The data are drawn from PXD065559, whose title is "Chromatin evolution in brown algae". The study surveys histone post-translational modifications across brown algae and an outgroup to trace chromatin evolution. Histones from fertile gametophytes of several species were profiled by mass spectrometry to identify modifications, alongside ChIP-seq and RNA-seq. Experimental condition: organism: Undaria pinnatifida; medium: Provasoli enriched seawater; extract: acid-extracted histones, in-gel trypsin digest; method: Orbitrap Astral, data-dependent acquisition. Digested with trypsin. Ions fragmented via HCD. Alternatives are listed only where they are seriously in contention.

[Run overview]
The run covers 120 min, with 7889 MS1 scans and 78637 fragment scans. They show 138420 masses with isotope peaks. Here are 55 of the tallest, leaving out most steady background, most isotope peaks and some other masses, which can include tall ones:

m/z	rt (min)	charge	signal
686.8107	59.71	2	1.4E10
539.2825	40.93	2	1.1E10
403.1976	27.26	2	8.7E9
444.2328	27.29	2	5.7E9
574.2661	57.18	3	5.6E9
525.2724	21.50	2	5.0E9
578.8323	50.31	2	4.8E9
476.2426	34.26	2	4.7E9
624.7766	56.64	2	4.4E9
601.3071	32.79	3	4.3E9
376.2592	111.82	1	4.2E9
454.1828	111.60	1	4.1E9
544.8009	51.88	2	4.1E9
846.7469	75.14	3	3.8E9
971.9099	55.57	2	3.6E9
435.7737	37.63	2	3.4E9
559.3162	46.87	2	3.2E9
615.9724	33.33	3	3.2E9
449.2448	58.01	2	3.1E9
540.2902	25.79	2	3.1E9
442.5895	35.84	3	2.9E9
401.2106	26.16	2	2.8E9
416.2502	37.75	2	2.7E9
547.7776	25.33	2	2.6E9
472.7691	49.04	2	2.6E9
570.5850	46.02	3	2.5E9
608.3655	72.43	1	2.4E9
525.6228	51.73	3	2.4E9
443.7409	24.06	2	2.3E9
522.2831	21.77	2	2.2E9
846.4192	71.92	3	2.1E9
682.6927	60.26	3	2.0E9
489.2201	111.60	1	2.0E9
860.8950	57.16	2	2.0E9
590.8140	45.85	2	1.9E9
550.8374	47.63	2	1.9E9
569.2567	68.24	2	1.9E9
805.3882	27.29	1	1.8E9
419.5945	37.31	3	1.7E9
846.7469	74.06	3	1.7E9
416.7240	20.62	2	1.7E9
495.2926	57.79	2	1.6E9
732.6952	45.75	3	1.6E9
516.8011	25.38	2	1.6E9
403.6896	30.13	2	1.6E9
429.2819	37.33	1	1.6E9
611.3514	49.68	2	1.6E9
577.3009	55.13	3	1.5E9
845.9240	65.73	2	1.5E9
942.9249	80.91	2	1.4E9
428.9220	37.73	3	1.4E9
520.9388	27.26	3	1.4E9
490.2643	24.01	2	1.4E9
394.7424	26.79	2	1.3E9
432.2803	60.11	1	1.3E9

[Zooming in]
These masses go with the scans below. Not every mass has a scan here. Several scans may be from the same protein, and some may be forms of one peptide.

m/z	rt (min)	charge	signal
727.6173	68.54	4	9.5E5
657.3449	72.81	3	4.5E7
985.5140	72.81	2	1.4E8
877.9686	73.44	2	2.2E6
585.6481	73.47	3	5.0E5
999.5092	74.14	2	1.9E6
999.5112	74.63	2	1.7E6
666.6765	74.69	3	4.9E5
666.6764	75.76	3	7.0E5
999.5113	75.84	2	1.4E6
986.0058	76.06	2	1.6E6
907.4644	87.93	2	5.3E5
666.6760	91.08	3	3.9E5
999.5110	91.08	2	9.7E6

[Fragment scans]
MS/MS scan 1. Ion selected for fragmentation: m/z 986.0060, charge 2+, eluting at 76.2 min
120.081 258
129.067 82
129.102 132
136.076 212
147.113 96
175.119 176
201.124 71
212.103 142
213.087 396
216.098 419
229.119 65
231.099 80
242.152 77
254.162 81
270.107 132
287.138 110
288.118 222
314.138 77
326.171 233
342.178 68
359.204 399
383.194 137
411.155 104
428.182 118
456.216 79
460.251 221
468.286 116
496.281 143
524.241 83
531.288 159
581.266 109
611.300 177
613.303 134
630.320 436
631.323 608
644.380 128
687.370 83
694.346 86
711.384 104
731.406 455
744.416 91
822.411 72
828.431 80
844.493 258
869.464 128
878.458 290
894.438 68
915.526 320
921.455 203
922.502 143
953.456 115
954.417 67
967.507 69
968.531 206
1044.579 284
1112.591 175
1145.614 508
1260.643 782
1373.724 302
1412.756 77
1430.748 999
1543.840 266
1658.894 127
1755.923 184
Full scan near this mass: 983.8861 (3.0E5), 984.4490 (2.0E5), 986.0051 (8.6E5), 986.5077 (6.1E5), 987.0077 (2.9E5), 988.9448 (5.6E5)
Fragment ions: 175.119 = y1; 359.204 = y3; 460.251 = y4; 531.288 = y5; 644.380 = y6; 731.406 = y7; 844.493 = y8; 915.526 = y9; 1044.579 = y10; 1145.614 = y11; 1260.643 = y12; 1373.724 = y13; 687.370 = y13++; 1430.748 = y14; 1543.840 = y15; 1755.923 = y17; 878.458 = y17++; 216.098 = b2; 428.182 = b4; 342.178 = y3-NH3; 1412.756 = y14-H2O; 869.464 = y17-H2O++; 411.155 = b4-NH3; 524.241 = b5-NH3; 581.266 = b6-NH3; 694.346 = b7-NH3; 201.124 = LS internal; 212.103 = NP internal; 213.087 = PN(deam) internal; 229.119 = N(deam)L internal; 231.099 = TE internal; 326.171 = PN(deam)L internal; 383.194 = PN(deam)LG internal; 496.281 = PN(deam)LGL internal; 611.300 = PN(deam)LGLD internal
Possible sequences:
1) TNPN(deam)LGLDTEALSLATPSR (prob. 65%)
Protein: Photosystem II cytochrome c550 (psbV, A0A6B7IKI5, Scytosiphon promiscuus), if the peptide is right

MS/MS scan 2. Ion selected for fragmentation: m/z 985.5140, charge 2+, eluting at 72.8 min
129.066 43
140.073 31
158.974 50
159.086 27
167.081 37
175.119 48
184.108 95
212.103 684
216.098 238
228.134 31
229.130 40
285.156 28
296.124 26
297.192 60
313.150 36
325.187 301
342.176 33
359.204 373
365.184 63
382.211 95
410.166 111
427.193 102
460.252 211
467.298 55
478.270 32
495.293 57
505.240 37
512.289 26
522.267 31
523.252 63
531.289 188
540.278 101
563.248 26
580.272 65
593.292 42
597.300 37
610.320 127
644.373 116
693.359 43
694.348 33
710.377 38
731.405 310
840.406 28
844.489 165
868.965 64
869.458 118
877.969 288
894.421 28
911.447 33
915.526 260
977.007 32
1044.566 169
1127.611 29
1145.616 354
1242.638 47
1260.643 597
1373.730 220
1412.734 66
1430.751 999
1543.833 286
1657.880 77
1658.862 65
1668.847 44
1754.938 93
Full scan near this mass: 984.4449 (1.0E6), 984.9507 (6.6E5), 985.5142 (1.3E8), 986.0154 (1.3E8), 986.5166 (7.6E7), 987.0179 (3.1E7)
Fragment ions: 175.119 = y1; 359.204 = y3; 460.252 = y4; 531.289 = y5; 644.373 = y6; 731.405 = y7; 844.489 = y8; 915.526 = y9; 1044.566 = y10; 1145.616 = y11; 1260.643 = y12; 1373.730 = y13; 1430.751 = y14; 1543.833 = y15; 1657.880 = y16; 1754.938 = y17; 877.969 = y17++; 216.098 = b2; 313.150 = b3; 427.193 = b4; 540.278 = b5; 597.300 = b6; 710.377 = b7; 342.176 = y3-NH3; 1127.611 = y11-H2O; 1242.638 = y12-H2O; 1412.734 = y14-H2O; 868.965 = y17-H2O++; 869.458 = y17-NH3++; 296.124 = b3-NH3; 410.166 = b4-NH3; 522.267 = b5-H2O; 523.252 = b5-NH3; 580.272 = b6-NH3; 693.359 = b7-NH3; 285.156 = a3; 977.007 = parent-NH3++; 184.108 = NP-CO internal; 212.103 = NP internal; 228.134 = NL internal; 325.187 = PNL internal; 382.211 = PNLG internal; 495.293 = PNLGL internal; 610.320 = PNLGLD internal
Possible sequences:
1) TNPNLGLDTEALSLATPSR (prob. 99%)
Protein: Photosystem II cytochrome c550 (psbV, A0A6B7IKI5, Scytosiphon promiscuus)

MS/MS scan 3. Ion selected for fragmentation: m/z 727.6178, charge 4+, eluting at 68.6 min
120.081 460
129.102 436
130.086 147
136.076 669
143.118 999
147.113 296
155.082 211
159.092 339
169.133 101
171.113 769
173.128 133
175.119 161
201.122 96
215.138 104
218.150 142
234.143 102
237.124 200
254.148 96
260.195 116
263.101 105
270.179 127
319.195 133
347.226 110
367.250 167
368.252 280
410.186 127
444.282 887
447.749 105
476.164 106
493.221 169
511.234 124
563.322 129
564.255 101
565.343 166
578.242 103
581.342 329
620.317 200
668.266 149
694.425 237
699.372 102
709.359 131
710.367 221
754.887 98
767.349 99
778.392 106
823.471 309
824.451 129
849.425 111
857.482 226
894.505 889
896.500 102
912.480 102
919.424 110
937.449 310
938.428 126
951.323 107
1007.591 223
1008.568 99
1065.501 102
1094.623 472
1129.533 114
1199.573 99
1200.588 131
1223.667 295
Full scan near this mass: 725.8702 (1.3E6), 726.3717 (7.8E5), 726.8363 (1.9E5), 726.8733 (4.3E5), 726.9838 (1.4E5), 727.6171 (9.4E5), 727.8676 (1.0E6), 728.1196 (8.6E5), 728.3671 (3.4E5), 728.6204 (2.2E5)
Fragment ions: 147.113 = y1; 260.195 = y2; 347.226 = y3; 444.282 = y4; 581.342 = y5; 694.425 = y6; 823.471 = y7; 894.505 = y8; 447.749 = y8++; 1007.591 = y9; 1094.623 = y10; 1223.667 = y11; 171.113 = b2; 270.179 = b3; 937.449 = b8; 129.102 = y1-H2O; 130.086 = y1-NH3; 563.322 = y5-H2O; 919.424 = b8-H2O; 143.118 = a2; 173.128 = SI-CO internal; 201.122 = SI internal; 578.242 = PTTYD internal; 136.076 = imm Y
Possible sequences:
1) GLVDYM(ox)KNPTTYDGLESIAEIHPSIK (prob. 99%)
Protein: Photosystem II cytochrome c550 (psbV, A0A6B7IKI5, Scytosiphon promiscuus)

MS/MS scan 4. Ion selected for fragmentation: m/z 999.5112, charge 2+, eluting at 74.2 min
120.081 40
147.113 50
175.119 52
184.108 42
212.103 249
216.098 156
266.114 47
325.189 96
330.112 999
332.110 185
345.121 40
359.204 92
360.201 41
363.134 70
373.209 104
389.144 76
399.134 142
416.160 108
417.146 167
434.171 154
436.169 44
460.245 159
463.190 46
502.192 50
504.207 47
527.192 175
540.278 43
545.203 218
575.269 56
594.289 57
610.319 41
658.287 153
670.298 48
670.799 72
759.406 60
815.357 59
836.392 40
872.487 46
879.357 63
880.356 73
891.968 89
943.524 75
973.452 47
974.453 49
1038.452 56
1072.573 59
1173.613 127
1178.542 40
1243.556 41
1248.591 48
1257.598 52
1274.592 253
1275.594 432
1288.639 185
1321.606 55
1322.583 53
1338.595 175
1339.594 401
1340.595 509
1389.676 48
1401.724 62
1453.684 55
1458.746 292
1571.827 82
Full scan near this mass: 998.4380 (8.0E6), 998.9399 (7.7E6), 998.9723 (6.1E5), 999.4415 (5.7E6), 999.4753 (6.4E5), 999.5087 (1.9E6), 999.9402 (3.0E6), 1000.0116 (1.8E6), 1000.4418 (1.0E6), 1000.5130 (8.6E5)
Against scan 2, the neutral mass is about 27.99 Da heavier. Shared peaks include that scan's b2, b5, y1 and y3. Moved by the same mass: that scan's y7 to 759.406, y8 to 872.487, y9 to 943.524, y10 to 1072.573, y11 to 1173.613.
Fragment ions: 175.119 = y1; 359.204 = y3; 759.406 = y7; 872.487 = y8; 943.524 = y9; 1072.573 = y10; 1173.613 = y11; 1288.639 = y12; 1401.724 = y13; 1458.746 = y14; 1571.827 = y15; 891.968 = y17++; 216.098 = b2; 540.278 = b5; 325.189 = PNL internal; 610.319 = PNLGLD internal
Possible sequences:
1) TNPNLGLDTEALS(fo)LATPSR (prob. 80%)
2) TNPNLGLDTEALSLAT(fo)PSR (prob. 5%)
The peaks do not settle the modification site.
Protein: Photosystem II cytochrome c550 (psbV, A0A6B7IKI5, Scytosiphon promiscuus)

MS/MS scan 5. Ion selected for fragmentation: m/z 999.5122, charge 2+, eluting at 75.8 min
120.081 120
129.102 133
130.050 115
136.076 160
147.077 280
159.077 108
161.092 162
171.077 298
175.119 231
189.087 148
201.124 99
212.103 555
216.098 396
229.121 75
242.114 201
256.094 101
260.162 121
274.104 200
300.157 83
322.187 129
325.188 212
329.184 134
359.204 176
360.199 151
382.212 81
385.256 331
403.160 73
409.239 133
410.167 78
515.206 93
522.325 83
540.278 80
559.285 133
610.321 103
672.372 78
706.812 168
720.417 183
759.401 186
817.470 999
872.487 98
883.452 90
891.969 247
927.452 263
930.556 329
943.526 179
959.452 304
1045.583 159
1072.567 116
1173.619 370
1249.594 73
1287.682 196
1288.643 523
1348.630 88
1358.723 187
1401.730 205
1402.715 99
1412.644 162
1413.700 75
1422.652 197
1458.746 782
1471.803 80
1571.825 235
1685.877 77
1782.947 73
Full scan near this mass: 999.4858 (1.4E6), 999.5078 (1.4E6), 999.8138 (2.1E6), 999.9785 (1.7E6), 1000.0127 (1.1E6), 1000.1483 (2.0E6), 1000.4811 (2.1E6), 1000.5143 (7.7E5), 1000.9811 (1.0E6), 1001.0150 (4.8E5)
Against scan 2, the neutral mass is about 28.00 Da heavier. Shared peaks include scan 2's b2, b5, y1 and y3. Shifted by that mass: that scan's y5 to 559.285, y6 to 672.372, y7 to 759.401, y8 to 872.487, y9 to 943.526.
Fragment ions: 175.119 = y1; 359.204 = y3; 559.285 = y5; 672.372 = y6; 759.401 = y7; 872.487 = y8; 943.526 = y9; 1072.567 = y10; 1173.619 = y11; 1288.643 = y12; 1401.730 = y13; 1458.746 = y14; 1571.825 = y15; 1685.877 = y16; 1782.947 = y17; 891.969 = y17++; 216.098 = b2; 540.278 = b5; 883.452 = y17-NH3++; 410.167 = b4-NH3; 325.188 = PNL internal; 382.212 = PNLG internal; 610.321 = PNLGLD internal
Possible sequences:
1) TNPNLGLDTEALSLAT(fo)PSR (prob. 85%)
Protein: Photosystem II cytochrome c550 (psbV, A0A6B7IKI5, Scytosiphon promiscuus)

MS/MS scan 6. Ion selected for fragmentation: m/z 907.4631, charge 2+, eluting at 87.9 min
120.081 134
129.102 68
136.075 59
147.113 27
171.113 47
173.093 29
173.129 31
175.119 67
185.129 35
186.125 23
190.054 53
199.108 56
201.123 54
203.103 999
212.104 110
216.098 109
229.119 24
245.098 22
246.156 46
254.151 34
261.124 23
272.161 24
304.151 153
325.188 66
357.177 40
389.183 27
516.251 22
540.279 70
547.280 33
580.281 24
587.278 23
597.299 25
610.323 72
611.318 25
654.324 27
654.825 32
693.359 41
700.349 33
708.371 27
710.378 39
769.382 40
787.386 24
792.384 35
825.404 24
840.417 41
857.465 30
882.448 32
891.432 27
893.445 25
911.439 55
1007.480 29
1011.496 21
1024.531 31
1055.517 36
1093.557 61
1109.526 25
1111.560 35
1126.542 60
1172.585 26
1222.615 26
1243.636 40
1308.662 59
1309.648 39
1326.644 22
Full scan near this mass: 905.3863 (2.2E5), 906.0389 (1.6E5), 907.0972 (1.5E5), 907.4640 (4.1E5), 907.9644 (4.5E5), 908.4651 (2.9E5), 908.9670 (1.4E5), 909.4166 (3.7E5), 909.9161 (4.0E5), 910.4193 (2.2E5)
Against scan 2, the neutral mass is about 156.10 Da lighter. Recurring here: scan 2's b2, b5, b6 and b7. Shifted by that mass: that scan's y3 to 203.103 (y2 here), y4 to 304.151 (y3 here).
Fragment ions: 203.103 = y2; 304.151 = y3; 216.098 = b2; 540.279 = b5; 597.299 = b6; 710.378 = b7; 825.404 = b8; 1055.517 = b10; 1126.542 = b11; 1326.644 = b13; 357.177 = y4-H2O; 580.281 = b6-NH3; 693.359 = b7-NH3; 1109.526 = b11-NH3; 1222.615 = b12-NH3; 1308.662 = b13-H2O; 1309.648 = b13-NH3; 171.113 = LG internal; 173.093 = AT internal; 173.129 = LS-CO internal; 185.129 = AL internal; 199.108 = TP internal; 201.123 = LS internal; 212.104 = NP internal; 229.119 = LD internal; 254.151 = ALS-H2O internal; 272.161 = ALS internal; 325.188 = PNL internal; 610.323 = PNLGLD internal
Possible sequences:
1) TNPNLGLDTEALSLATPS (prob. 99%)
Protein: Photosystem II cytochrome c550 (psbV, A0A6B7IKI5, Scytosiphon promiscuus)

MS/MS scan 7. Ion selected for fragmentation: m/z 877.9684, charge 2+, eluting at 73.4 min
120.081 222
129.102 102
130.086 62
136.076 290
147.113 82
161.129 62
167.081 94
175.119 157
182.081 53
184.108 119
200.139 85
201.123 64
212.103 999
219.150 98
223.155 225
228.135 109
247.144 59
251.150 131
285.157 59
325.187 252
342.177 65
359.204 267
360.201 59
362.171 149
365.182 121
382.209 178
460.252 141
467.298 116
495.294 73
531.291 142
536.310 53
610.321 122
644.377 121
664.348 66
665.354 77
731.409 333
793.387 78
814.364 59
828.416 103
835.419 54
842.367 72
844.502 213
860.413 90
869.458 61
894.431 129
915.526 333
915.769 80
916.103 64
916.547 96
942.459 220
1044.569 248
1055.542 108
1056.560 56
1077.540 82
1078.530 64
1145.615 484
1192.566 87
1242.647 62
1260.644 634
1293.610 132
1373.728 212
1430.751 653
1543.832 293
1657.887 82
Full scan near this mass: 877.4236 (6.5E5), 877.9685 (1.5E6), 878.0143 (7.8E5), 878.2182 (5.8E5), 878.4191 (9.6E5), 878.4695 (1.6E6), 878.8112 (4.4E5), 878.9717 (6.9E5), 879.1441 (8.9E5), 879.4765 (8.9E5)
Compared with scan 2, this peptide measures about 215.09 Da lighter. Shared peaks include that scan's y9, y10, y11, y12, y13, y14, y15 and y16. Moved by the same mass: scan 2's b4 to 212.103 (b2 here), b5 to 325.187 (b3 here), b6 to 382.209 (b4 here), b7 to 495.294 (b5 here).
Fragment ions: 175.119 = y1; 359.204 = y3; 460.252 = y4; 531.291 = y5; 644.377 = y6; 731.409 = y7; 915.526 = y9; 1044.569 = y10; 1145.615 = y11; 1260.644 = y12; 1373.728 = y13; 1430.751 = y14; 1543.832 = y15; 1657.887 = y16; 212.103 = b2; 325.187 = b3; 382.209 = b4; 495.294 = b5; 610.321 = b6; 342.177 = y3-NH3; 365.182 = b4-NH3; 184.108 = a2; 467.298 = a5; 869.458 = parent-NH3++; 200.139 = NL-CO internal; 201.123 = LS internal; 228.135 = NL internal; 285.157 = NLG internal
Possible sequences:
1) PNLGLDTEALSLATPSR (prob. 99%)
Protein: Photosystem II cytochrome c550 (psbV, A0A6B7IKI5, Scytosiphon promiscuus)

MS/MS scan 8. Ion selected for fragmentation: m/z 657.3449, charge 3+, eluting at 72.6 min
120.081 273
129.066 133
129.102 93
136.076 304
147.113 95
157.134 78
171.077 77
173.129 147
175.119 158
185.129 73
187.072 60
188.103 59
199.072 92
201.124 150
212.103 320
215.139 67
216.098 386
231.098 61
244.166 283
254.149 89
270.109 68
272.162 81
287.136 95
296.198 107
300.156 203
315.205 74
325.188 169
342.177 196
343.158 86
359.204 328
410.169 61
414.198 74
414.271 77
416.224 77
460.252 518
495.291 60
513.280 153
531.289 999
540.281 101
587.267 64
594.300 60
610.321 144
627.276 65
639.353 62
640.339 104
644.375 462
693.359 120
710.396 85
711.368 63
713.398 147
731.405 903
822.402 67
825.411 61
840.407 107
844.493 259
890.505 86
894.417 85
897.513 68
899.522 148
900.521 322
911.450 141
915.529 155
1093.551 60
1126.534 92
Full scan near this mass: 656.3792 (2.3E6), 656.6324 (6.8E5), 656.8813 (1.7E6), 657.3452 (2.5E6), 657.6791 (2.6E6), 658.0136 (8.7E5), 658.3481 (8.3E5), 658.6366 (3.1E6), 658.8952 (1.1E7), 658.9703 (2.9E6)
The same neutral mass as scan 2, at another charge and at about the same time. The peaks in common include scan 2's y1, y3, y4, y5, y6, y7, y8 and y9.
Fragment ions: 175.119 = y1; 359.204 = y3; 460.252 = y4; 531.289 = y5; 644.375 = y6; 731.405 = y7; 844.493 = y8; 915.529 = y9; 216.098 = b2; 540.281 = b5; 825.411 = b8; 1126.534 = b11; 342.177 = y3-NH3; 513.280 = y5-H2O; 713.398 = y7-H2O; 897.513 = y9-H2O; 199.072 = b2-NH3; 410.169 = b4-NH3; 693.359 = b7-NH3; 188.103 = a2; 157.134 = AL-CO internal; 173.129 = LS-CO internal; 185.129 = AL internal; 201.124 = LS internal; 212.103 = NP internal; 231.098 = TE internal; 254.149 = ALS-H2O internal; 272.162 = ALS internal; 325.188 = PNL internal; 495.291 = PNLGL internal; 610.321 = PNLGLD internal
Possible sequences:
1) TNPNLGLDTEALSLATPSR (prob. 99%)
Protein: Photosystem II cytochrome c550 (psbV, A0A6B7IKI5, Scytosiphon promiscuus)

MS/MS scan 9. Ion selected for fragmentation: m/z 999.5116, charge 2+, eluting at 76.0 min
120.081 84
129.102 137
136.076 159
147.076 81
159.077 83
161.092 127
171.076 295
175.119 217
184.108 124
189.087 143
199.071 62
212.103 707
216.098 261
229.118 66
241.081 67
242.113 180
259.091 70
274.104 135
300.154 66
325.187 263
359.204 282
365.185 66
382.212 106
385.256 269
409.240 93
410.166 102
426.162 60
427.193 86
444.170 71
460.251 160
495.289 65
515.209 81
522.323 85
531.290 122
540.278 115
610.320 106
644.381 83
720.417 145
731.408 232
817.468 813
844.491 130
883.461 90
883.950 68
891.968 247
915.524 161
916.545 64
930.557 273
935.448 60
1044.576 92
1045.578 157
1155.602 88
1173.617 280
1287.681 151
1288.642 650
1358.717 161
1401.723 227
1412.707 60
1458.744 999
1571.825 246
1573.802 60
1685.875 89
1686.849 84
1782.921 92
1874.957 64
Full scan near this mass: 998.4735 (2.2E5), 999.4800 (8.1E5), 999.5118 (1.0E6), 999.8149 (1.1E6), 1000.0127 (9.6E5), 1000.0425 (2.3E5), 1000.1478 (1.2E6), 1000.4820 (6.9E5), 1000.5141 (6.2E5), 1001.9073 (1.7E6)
Same precursor as scan 5 and at about the same time. A modification may sit on another residue here, which would move the fragments between the two sites. The peaks in common include scan 5's y11, y12, y13, y14, y15, y16, y17 and y17++.
Fragment ions: 175.119 = y1; 359.204 = y3; 460.251 = y4; 531.290 = y5; 644.381 = y6; 731.408 = y7; 844.491 = y8; 915.524 = y9; 1044.576 = y10; 1173.617 = y11; 1288.642 = y12; 1401.723 = y13; 1458.744 = y14; 1571.825 = y15; 1685.875 = y16; 1782.921 = y17; 891.968 = y17++; 216.098 = b2; 427.193 = b4; 540.278 = b5; 1155.602 = y11-H2O; 883.461 = y17-NH3++; 199.071 = b2-NH3; 410.166 = b4-NH3; 184.108 = NP-CO internal; 212.103 = NP internal; 229.118 = LD internal; 241.081 = T(fo)E-H2O internal; 259.091 = T(fo)E internal; 325.187 = PNL internal; 382.212 = PNLG internal; 495.289 = PNLGL internal; 610.320 = PNLGLD internal
Possible sequences:
1) TNPNLGLDT(fo)EALSLATPSR (prob. 90%)
Protein: Photosystem II cytochrome c550 (psbV, A0A6B7IKI5, Scytosiphon promiscuus)

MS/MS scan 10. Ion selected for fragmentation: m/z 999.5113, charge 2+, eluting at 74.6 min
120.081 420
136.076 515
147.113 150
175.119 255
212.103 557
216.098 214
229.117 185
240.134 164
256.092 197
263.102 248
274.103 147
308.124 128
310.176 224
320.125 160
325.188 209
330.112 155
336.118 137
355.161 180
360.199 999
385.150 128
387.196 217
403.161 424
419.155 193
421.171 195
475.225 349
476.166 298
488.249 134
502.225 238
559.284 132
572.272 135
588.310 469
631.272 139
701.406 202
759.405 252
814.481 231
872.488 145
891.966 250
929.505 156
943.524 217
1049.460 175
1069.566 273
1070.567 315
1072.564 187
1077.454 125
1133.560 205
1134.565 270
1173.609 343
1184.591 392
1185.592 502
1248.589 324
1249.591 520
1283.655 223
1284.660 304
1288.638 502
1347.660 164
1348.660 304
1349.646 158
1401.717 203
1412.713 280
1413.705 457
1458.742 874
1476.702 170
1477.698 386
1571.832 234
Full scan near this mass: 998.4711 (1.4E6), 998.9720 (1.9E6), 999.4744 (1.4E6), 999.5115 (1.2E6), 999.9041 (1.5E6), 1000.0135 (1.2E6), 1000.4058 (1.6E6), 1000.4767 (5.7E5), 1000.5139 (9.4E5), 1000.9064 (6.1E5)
The same precursor as scan 9. A modification may sit on another residue here, which would move the fragments between the two sites. The peaks in common include that scan's b2, y1, y11, y12, y13, y14, y15 and y17++.
Fragment ions: 175.119 = y1; 387.196 = y3; 488.249 = y4; 559.284 = y5; 759.405 = y7; 872.488 = y8; 943.524 = y9; 1072.564 = y10; 1173.609 = y11; 1288.638 = y12; 1401.717 = y13; 1458.742 = y14; 1571.832 = y15; 891.966 = y17++; 216.098 = b2; 325.188 = PNL internal
Possible sequences:
1) TNPNLGLDTEALSLATPS(fo)R (prob. 85%)
Protein: Photosystem II cytochrome c550 (psbV, A0A6B7IKI5, Scytosiphon promiscuus)

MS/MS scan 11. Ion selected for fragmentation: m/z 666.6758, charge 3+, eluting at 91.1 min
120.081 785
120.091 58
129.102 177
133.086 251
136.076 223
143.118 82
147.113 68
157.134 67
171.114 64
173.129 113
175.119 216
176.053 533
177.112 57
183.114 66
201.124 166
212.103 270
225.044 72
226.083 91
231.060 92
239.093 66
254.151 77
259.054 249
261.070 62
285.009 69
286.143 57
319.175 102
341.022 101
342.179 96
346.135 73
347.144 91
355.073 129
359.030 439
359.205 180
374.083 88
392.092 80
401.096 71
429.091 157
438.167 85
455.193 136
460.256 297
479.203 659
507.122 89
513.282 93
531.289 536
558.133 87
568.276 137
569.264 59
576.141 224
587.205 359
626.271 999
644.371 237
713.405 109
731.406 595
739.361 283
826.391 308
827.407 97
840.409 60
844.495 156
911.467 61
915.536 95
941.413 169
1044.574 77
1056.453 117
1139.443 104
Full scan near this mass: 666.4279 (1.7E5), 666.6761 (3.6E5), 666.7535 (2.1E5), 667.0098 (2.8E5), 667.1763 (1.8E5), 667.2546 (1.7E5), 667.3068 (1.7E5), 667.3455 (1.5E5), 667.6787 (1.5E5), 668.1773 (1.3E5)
Same neutral mass as scan 9, in a different charge state, but 15 min later. A modification may sit on another residue here, which would move the fragments between the two sites. Recurring here: that scan's y3, y4, y5, y6, y7, y8, y9 and y10.
Fragment ions: 175.119 = y1; 359.205 = y3; 460.256 = y4; 531.289 = y5; 644.371 = y6; 731.406 = y7; 844.495 = y8; 915.536 = y9; 1044.574 = y10; 455.193 = b4; 568.276 = b5; 342.179 = y3-NH3; 513.282 = y5-H2O; 713.405 = y7-H2O; 226.083 = b2-H2O; 438.167 = b4-NH3; 286.143 = GLD internal
Possible sequences:
1) (fo)-TNPNLGLDTEALSLATPSR (prob. 85%)
Protein: Photosystem II cytochrome c550 (psbV, A0A6B7IKI5, Scytosiphon promiscuus)

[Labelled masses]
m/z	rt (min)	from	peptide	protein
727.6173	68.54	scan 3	GLVDYM(ox)KNPTTYDGLESIAEIHPSIK	psbV
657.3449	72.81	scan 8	TNPNLGLDTEALSLATPSR	psbV
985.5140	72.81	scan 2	TNPNLGLDTEALSLATPSR	psbV
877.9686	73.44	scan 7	PNLGLDTEALSLATPSR	psbV
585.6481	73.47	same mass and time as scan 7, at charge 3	PNLGLDTEALSLATPSR	psbV
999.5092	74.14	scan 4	TNPNLGLDTEALS(fo)LATPSR (site uncertain)	psbV
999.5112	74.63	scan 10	TNPNLGLDTEALSLATPS(fo)R	psbV
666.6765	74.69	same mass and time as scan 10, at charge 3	TNPNLGLDTEALSLATPS(fo)R	psbV
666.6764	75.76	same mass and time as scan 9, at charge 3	TNPNLGLDT(fo)EALSLATPSR	psbV
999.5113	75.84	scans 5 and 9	TNPNLGLDT(fo)EALSLATPSR	psbV
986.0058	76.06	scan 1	TNPN(deam)LGLDTEALSLATPSR (uncertain)	psbV, if the peptide is right
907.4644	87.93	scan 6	TNPNLGLDTEALSLATPS	psbV
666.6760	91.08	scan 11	(fo)-TNPNLGLDTEALSLATPSR	psbV
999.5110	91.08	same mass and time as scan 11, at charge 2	(fo)-TNPNLGLDTEALSLATPSR	psbV

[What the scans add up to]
- Scans 2, 3, 4, 5, 6, 7, 8, 9, 10 and 11: 4 peptides of Photosystem II cytochrome c550 (psbV, A0A6B7IKI5, Scytosiphon promiscuus). These scans cover residues 70-88 and 93-118 of its 159 residues. Scan 1 may belong here too.